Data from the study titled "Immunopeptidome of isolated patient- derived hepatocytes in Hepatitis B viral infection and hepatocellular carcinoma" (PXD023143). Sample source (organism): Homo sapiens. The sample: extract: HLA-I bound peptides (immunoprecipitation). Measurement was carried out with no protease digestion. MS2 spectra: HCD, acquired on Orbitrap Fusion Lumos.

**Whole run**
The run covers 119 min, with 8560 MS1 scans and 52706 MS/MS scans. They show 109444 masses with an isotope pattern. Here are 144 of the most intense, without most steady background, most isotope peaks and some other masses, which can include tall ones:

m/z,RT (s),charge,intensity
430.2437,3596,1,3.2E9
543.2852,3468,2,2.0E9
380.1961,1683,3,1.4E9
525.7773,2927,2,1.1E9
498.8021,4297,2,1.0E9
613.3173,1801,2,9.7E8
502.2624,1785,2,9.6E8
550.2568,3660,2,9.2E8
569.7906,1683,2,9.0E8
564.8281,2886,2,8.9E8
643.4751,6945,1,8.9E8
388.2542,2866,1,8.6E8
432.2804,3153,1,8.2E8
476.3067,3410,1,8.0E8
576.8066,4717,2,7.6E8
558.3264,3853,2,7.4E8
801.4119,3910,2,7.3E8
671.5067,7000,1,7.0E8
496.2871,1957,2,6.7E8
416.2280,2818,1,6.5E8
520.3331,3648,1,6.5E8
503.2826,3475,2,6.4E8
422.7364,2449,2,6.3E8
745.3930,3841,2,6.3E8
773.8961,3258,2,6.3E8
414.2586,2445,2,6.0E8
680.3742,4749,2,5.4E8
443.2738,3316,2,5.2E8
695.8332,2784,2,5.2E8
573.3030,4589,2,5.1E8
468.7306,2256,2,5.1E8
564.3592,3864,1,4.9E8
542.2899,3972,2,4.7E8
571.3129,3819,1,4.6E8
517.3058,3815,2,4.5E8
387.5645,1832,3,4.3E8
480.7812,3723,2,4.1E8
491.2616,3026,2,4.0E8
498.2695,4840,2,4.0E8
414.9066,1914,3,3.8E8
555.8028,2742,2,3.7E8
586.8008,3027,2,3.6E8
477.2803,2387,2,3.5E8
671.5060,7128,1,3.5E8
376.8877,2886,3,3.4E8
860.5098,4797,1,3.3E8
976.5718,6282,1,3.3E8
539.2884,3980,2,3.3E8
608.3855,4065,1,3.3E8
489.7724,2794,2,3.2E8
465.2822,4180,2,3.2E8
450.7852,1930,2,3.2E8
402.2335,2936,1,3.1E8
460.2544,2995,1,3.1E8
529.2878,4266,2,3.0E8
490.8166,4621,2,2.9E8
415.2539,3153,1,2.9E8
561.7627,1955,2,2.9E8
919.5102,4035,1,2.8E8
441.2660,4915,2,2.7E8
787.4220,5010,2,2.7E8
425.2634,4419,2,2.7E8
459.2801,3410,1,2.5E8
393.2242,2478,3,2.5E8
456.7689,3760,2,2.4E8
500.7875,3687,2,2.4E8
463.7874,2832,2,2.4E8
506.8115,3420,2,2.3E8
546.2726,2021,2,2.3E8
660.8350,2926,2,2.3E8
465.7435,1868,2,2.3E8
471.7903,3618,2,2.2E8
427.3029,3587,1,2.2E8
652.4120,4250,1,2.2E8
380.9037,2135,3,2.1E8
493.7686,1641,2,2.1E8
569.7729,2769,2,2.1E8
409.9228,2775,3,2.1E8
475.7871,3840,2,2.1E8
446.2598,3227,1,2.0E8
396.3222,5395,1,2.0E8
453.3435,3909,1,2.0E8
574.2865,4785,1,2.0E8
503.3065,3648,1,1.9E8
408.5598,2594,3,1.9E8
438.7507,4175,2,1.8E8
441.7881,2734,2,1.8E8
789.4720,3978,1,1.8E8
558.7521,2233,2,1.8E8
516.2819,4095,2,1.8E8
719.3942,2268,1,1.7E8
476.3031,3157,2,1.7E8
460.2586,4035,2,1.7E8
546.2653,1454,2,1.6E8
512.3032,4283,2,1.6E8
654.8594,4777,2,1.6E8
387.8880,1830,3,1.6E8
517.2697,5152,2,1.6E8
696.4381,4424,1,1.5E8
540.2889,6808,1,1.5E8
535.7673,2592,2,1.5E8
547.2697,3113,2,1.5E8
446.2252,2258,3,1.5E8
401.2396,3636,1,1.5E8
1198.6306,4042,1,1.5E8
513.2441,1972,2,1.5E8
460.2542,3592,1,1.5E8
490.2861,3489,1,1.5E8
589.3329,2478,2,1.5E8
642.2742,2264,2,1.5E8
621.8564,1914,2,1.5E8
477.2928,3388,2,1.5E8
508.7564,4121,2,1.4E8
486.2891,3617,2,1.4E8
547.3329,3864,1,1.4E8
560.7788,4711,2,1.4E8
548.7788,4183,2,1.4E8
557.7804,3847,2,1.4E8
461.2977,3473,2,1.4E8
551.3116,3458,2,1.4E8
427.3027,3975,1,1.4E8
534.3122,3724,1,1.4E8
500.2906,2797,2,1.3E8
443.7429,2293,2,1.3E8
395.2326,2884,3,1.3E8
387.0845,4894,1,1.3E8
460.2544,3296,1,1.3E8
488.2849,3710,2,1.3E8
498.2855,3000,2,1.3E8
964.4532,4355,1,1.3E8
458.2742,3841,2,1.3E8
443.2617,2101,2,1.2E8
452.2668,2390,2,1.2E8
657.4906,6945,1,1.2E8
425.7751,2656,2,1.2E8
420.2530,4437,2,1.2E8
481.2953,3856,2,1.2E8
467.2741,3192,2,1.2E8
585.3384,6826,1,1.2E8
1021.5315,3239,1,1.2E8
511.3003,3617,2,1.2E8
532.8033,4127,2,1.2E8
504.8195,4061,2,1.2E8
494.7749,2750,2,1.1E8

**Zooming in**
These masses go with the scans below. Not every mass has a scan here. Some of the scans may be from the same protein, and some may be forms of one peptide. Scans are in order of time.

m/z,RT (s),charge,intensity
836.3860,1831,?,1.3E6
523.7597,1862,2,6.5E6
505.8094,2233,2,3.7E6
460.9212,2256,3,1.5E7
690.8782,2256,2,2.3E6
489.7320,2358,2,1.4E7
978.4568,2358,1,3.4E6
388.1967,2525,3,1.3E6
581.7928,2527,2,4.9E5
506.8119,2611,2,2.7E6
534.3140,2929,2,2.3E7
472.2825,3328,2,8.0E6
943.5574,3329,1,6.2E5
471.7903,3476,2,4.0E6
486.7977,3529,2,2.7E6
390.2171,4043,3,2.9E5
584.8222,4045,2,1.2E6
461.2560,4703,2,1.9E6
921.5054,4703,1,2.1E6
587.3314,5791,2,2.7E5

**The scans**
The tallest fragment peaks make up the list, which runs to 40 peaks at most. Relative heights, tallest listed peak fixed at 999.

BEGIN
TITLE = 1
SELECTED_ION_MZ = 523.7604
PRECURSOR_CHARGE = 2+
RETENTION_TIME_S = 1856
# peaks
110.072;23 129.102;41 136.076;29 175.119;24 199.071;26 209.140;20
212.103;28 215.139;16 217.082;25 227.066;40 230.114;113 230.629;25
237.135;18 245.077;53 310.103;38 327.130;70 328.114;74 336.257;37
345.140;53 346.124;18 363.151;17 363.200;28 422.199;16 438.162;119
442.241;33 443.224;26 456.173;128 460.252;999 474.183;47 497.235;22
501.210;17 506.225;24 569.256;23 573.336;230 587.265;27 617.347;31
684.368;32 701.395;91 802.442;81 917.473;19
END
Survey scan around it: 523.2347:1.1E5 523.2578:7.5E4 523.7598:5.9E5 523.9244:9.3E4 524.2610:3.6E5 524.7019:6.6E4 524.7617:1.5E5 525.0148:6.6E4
Peaks accounted for: 175.119: y1 +R, 363.200: y3 +TS, 460.252: y4 +P, 230.629: y4^2, 573.336: y5 +I, 701.395: y6 +Q, 802.442: y7 +T, 917.473: y8 +D, 245.077: b2 +ED, 346.124: b3 +T, 474.183: b4 +Q, 587.265: b5 +I, 442.241: y4-H2O, 443.224: y4-NH3, 684.368: y6-NH3, 227.066: b2-H2O, 328.114: b3-H2O, 456.173: b4-H2O, 569.256: b5-H2O, 217.082: a2, 212.103: internal TQ-H2O, 230.114: internal TQ, 327.130: internal DTQ-H2O, 345.140: internal DTQ
Call: EDTQIPTSR (99%)
Source protein: ATPase family gene 2 protein homolog A (AFG2A, Q8NB90)

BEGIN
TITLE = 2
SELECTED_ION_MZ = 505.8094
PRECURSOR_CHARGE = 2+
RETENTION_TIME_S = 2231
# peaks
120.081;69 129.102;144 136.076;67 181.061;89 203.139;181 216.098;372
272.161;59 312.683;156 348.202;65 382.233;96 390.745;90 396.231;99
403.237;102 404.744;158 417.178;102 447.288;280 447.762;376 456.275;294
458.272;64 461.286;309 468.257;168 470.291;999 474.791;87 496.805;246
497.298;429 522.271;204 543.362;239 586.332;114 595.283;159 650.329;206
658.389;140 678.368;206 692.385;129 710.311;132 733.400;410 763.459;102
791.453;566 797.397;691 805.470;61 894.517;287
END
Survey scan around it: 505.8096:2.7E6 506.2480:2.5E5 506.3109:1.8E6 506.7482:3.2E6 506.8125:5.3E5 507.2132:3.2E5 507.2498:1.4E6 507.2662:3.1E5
Peaks accounted for: 203.139: y2 +LA, 543.362: y5 +RAL, 658.389: y6 +D, 456.275: y8^2 +PR, 468.257: b4, 312.683: b5^2 +R, 348.202: b6^2 +A, 404.744: b7^2 +L, 461.286: b8^2 +L, 894.517: y8-NH3, 447.762: y8-NH3^2, 678.368: b6-NH3, 791.453: b7-NH3, 396.231: b7-NH3^2, 496.805: precursor-H2O^2, 497.298: precursor-NH3^2
Call: VPRDRALLA (99%)
Source protein: Exostosin-2 (EXT2, Q93063)

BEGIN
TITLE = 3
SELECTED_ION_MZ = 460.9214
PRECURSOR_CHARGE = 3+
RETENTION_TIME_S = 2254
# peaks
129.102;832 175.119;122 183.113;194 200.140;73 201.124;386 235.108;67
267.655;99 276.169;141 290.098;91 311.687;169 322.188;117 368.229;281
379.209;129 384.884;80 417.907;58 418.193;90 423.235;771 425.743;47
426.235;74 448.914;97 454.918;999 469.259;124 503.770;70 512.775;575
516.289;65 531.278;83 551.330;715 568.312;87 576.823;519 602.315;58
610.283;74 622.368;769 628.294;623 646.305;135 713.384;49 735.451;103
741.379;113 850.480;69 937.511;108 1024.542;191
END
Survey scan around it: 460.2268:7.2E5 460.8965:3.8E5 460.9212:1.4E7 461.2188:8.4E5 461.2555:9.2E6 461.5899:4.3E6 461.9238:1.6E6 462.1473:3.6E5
Peaks accounted for: 175.119: y1 +R, 322.188: y2 +F, 423.235: y3 +T, 551.330: y4 +K, 276.169: y4^2, 622.368: y5 +A, 311.687: y5^2, 735.451: y6 +I, 368.229: y6^2, 850.480: y7 +D, 425.743: y7^2, 937.511: y8 +S, 469.259: y8^2, 1024.542: y9 +S, 512.775: y9^2, 576.823: y10^2 +K, 384.884: y10^3, 417.907: y11^3 +V, 531.278: b5, 646.305: b6 +D, 267.655: y4-NH3^2, 503.770: y9-H2O^2, 568.312: y10-NH3^2, 426.235: b4-H2O, 628.294: b6-H2O, 741.379: b7-H2O, 201.124: a2, 454.918: precursor-H2O^3, 200.140: internal AK, 290.098: internal SSD, 418.193: internal KSSD
Call: EVKSSDIAKTFR (99%)
Source protein: Plastin-3 (PLS3, P13797)

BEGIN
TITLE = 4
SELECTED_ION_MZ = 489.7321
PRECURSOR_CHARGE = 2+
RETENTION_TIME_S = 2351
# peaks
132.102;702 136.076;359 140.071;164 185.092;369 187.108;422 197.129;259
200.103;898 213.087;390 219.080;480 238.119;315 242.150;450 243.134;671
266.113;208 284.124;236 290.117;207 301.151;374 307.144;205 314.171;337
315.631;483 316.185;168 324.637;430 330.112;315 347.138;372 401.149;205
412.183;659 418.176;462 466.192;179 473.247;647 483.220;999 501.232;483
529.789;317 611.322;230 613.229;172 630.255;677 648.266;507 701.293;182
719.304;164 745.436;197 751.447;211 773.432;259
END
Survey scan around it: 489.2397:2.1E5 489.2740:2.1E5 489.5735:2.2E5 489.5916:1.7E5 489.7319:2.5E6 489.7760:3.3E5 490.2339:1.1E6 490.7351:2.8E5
Peaks accounted for: 132.102: y1 +L, 501.232: b5, 648.266: b6 +M[+15.9949], 719.304: b7 +A, 242.150: y2-H2O, 243.134: y2-NH3, 314.171: y3-NH3, 213.087: b2-H2O, 284.124: b3-H2O, 412.183: b4-H2O, 483.220: b5-H2O, 630.255: b6-H2O, 701.293: b7-H2O, 290.117: internal AM[+15.9949]A, 301.151: internal TAQ, 347.138: internal QAM[+15.9949], 418.176: internal AQAM[+15.9949]
Call: ETAQAM[+15.9949]AQL (99%)
Source protein: Exostosin-2 (EXT2, Q93063)

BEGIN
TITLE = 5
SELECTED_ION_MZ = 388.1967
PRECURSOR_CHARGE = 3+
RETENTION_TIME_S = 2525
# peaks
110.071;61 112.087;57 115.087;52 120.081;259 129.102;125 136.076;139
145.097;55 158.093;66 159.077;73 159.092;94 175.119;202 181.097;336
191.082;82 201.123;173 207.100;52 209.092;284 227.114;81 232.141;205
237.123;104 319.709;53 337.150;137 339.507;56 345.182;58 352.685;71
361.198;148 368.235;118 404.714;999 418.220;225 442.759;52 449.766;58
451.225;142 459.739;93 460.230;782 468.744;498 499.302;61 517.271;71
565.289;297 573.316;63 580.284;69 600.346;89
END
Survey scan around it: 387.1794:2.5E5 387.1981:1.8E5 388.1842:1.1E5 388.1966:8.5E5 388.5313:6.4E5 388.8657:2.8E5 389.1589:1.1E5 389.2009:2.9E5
Peaks accounted for: 175.119: y1 +R, 232.141: y2 +G, 418.220: y3 +W, 565.289: y4 +F, 361.198: y5^2 +R, 404.714: y6^2 +S, 468.744: y7^2 +Q, 517.271: y8^2 +P, 345.182: y8^3, 158.093: y1-NH3, 352.685: y5-NH3^2, 459.739: y7-H2O^2, 460.230: y7-NH3^2, 209.092: b2-H2O, 337.150: b3-H2O, 580.284: b5-H2O, 112.087: imm(R-NH3), 120.081: imm(F), 159.092: imm(W)
Call: EPQSRFWGR (99%)
Source protein: Lactosylceramide alpha-2,3-sialyltransferase (ST3GAL5, Q9UNP4)

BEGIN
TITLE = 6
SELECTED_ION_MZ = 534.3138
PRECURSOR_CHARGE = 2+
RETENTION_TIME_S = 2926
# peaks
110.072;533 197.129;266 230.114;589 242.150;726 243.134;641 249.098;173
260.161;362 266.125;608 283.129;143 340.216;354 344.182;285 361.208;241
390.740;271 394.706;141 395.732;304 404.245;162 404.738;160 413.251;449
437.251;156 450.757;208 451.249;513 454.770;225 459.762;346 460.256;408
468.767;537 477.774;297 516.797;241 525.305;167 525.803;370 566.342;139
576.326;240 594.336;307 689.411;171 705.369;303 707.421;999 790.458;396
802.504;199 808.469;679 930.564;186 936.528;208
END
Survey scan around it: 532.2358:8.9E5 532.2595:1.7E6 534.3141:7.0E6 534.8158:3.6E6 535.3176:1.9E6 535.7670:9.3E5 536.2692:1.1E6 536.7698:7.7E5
Peaks accounted for: 260.161: y2 +QI, 361.208: y3 +T, 802.504: y7, 930.564: y8 +Q, 266.125: b2 +HQ, 594.336: b5 +KSI, 707.421: b6 +L, 808.469: b7 +T, 404.738: b7^2, 936.528: b8 +Q, 468.767: b8^2, 242.150: y2-H2O, 243.134: y2-NH3, 344.182: y3-NH3, 249.098: b2-NH3, 576.326: b5-H2O, 689.411: b6-H2O, 790.458: b7-H2O, 395.732: b7-H2O^2, 459.762: b8-H2O^2, 460.256: b8-NH3^2, 566.342: a5, 525.305: precursor-H2O^2, 525.803: precursor-NH3^2, 230.114: internal TQ, 110.072: imm(H)
Call: HQKSILTQI (99%)
Source protein: Kinase D-interacting substrate of 220 kDa (KIDINS220, Q9ULH0)

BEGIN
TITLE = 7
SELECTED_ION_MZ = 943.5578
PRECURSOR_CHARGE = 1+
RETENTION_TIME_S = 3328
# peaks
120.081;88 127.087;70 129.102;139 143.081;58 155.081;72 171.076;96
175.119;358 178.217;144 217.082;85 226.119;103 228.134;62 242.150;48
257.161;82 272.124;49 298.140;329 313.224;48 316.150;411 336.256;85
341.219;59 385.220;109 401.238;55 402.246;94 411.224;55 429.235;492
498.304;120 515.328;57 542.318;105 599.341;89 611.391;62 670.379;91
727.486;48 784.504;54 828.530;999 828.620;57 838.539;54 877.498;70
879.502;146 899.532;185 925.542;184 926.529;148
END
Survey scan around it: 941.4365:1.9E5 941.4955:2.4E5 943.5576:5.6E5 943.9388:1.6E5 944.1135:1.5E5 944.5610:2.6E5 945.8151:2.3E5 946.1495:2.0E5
Peaks accounted for: 175.119: y1 +R, 402.246: y4 +GAV, 515.328: y5 +I, 727.486: y7 +VL, 828.530: y8 +T, 217.082: b2 +DT, 316.150: b3 +V, 429.235: b4 +L, 542.318: b5 +I, 599.341: b6 +G, 670.379: b7 +A, 385.220: y4-NH3, 498.304: y5-NH3, 611.391: y6-NH3, 411.224: b4-H2O, 401.238: a4, 925.542: precursor-H2O, 926.529: precursor-NH3, 228.134: internal GAV, 242.150: internal IGA, 341.219: internal IGAV
Call: DTVLIGAVR (99%)
Source protein: Kinase D-interacting substrate of 220 kDa (KIDINS220, Q9ULH0)

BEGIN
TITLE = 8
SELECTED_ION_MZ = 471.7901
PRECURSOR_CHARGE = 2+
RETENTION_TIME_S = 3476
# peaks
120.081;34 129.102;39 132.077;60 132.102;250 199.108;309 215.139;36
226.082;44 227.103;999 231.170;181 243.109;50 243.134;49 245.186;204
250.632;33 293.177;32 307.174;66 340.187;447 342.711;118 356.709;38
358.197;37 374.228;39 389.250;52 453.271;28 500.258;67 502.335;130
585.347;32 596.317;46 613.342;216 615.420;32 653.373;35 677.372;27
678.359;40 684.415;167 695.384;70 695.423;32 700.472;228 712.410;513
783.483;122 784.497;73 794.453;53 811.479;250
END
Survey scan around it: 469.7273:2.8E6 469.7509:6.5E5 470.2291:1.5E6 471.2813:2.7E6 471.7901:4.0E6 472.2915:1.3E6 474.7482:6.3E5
Peaks accounted for: 132.102: y1 +I, 231.170: y2 +V, 700.472: y6, 243.109: b2 +NQ, 500.258: b4 +TR, 250.632: b4^2, 613.342: b5 +L, 307.174: b5^2, 712.410: b6 +V, 356.709: b6^2, 811.479: b7 +V, 226.082: b2-NH3, 596.317: b5-NH3, 695.384: b6-NH3, 794.453: b7-NH3, 585.347: a5, 684.415: a6, 783.483: a7
Call: NQTRLVVI (99%)
Source protein: Kinase D-interacting substrate of 220 kDa (KIDINS220, Q9ULH0)

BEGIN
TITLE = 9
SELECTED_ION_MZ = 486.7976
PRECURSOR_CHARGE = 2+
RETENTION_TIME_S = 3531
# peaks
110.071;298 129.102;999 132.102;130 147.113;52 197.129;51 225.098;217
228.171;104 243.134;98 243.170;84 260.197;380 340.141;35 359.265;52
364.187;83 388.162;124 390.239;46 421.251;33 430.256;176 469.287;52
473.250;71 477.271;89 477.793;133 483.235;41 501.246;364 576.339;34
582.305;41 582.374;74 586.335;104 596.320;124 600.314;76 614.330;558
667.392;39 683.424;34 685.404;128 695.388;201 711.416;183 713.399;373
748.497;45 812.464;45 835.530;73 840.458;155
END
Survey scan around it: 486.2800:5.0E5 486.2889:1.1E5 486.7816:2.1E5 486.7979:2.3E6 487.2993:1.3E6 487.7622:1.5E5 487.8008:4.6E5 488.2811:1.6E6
Peaks accounted for: 132.102: y1 +I, 260.197: y2 +K, 359.265: y3 +V, 748.497: y6 +YIL, 835.530: y7 +S, 225.098: b2 +HS, 388.162: b3 +Y, 501.246: b4 +I, 614.330: b5 +L, 713.399: b6 +V, 421.251: b7^2 +K, 243.170: y2-NH3, 483.235: b4-H2O, 596.320: b5-H2O, 695.388: b6-H2O, 473.250: a4, 586.335: a5, 685.404: a6, 477.793: precursor-H2O^2, 228.171: internal VK, 364.187: internal SYI, 390.239: internal YIL, 477.271: internal SYIL, 110.071: imm(H)
Call: HSYILVKI (99%)
Source protein: WD repeat-containing protein 19 (WDR19, Q8NEZ3)

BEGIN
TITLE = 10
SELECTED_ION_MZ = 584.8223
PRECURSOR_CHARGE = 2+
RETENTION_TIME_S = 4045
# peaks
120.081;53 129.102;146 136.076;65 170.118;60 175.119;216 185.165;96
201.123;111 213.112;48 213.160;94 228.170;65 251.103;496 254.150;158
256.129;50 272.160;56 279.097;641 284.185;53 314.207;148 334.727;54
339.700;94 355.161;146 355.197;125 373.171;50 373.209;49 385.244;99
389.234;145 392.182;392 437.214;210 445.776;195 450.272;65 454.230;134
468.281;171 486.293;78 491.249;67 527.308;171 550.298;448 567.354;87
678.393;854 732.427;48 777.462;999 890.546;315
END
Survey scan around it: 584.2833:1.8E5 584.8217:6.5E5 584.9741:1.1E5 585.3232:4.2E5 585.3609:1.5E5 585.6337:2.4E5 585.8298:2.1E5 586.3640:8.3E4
Peaks accounted for: 175.119: y1 +R, 437.214: y3 +FD, 550.298: y4 +I, 678.393: y5 +K, 339.700: y5^2, 777.462: y6 +V, 389.234: y6^2, 890.546: y7 +I, 445.776: y7^2, 527.308: y8^2 +Y, 279.097: b2 +DY, 392.182: b3 +I, 491.249: b4 +V, 732.427: b6 +KI, 251.103: a2, 185.165: internal IV-CO, 213.160: internal IV, 228.170: internal VK, 120.081: imm(F), 136.076: imm(Y)
Call: DYIVKIFDR (99%)
Source protein: WD repeat-containing protein 19 (WDR19, Q8NEZ3)

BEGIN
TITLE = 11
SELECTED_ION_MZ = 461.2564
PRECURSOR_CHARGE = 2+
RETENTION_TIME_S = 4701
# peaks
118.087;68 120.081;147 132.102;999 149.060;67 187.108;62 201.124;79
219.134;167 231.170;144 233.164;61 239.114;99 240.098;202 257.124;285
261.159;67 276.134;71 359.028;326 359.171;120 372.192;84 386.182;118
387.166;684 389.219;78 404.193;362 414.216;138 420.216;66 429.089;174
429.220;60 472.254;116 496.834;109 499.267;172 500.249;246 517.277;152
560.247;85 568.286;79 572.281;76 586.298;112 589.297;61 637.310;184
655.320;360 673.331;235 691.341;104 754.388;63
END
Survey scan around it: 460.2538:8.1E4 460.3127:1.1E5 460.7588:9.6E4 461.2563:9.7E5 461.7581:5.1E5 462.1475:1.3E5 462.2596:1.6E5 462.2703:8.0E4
Peaks accounted for: 132.102: y1 +I, 231.170: y2 +V, 257.124: b2 +QQ, 404.193: b3 +F, 517.277: b4 +L, 691.341: b6 +SS, 239.114: b2-H2O, 240.098: b2-NH3, 386.182: b3-H2O, 387.166: b3-NH3, 499.267: b4-H2O, 500.249: b4-NH3, 586.298: b5-H2O, 673.331: b6-H2O, 187.108: internal SV, 201.124: internal LS, 233.164: internal FL-CO, 261.159: internal FL, 276.134: internal QF, 389.219: internal QFL, 120.081: imm(F)
Call: QQFLSSVI (99%)
Source protein: 26S proteasome non-ATPase regulatory subunit 1 (PSMD1, Q99460)

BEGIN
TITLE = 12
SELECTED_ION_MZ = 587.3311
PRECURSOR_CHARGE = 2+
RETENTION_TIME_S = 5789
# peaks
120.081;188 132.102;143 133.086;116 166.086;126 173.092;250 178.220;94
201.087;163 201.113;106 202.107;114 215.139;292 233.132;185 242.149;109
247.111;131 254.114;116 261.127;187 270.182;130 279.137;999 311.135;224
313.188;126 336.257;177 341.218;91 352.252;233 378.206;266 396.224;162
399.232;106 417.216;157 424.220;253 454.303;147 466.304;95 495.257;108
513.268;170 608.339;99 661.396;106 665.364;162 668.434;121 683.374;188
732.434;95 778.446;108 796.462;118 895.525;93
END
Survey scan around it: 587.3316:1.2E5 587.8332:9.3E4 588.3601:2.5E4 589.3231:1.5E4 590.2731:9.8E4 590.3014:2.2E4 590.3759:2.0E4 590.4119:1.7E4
Peaks accounted for: 132.102: y1 +L, 279.137: y2 +M[+15.9949], 378.206: y3 +V, 661.396: y6 +LGL, 732.434: y7 +A, 201.087: b2 +EA, 513.268: b6, 683.374: b8 +LG, 796.462: b9 +L, 895.525: b10 +V, 215.139: y2-CH4SO, 261.127: y2-H2O, 668.434: y7-CH4SO, 254.114: b3-H2O, 311.135: b4-H2O, 424.220: b5-H2O, 495.257: b6-H2O, 608.339: b7-H2O, 665.364: b8-H2O, 778.446: b9-H2O, 173.092: a2, 242.149: internal AGL, 247.111: internal VM[+15.9949], 270.182: internal GLV, 313.188: internal AAGL, 417.216: internal GLVM[+15.9949]
Call: EAAGLALGLVM[+15.9949]L (99%)
Source protein: 26S proteasome non-ATPase regulatory subunit 1 (PSMD1, Q99460)

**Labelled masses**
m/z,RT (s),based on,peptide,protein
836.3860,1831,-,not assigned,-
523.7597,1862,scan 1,EDTQIPTSR,AFG2A
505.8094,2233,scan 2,VPRDRALLA,EXT2
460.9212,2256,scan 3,EVKSSDIAKTFR,PLS3
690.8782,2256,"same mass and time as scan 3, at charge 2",EVKSSDIAKTFR,PLS3
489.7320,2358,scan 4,ETAQAM[+15.9949]AQL,EXT2
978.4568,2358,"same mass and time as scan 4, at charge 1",ETAQAM[+15.9949]AQL,EXT2
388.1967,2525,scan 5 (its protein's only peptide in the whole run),EPQSRFWGR,ST3GAL5 (rests on one peptide)
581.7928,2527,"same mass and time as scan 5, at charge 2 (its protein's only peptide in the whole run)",EPQSRFWGR,ST3GAL5 (rests on one peptide)
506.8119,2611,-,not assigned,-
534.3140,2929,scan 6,HQKSILTQI,KIDINS220
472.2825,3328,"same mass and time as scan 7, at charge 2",DTVLIGAVR,KIDINS220
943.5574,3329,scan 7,DTVLIGAVR,KIDINS220
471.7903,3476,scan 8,NQTRLVVI,KIDINS220
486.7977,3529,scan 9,HSYILVKI,WDR19
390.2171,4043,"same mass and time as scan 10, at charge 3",DYIVKIFDR,WDR19
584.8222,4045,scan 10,DYIVKIFDR,WDR19
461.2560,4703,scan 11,QQFLSSVI,PSMD1
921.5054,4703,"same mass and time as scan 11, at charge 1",QQFLSSVI,PSMD1
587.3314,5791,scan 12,EAAGLALGLVM[+15.9949]L,PSMD1

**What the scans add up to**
- Scans 2 and 4: 2 peptides of Exostosin-2 (EXT2, Q93063). These scans cover residues 169-177 and 205-213 of its 718 residues.
- Scans 6, 7 and 8: 3 peptides of Kinase D-interacting substrate of 220 kDa (KIDINS220, Q9ULH0). These scans cover residues 270-278, 414-422 and 765-772 of its 1771 residues.
- Scans 9 and 10: 2 peptides of WD repeat-containing protein 19 (WDR19, Q8NEZ3). These scans cover residues 35-43 and 1155-1162 of its 1342 residues.
- Scans 11 and 12: 2 peptides of 26S proteasome non-ATPase regulatory subunit 1 (PSMD1, Q99460). These scans cover residues 258-265 and 510-521 of its 953 residues.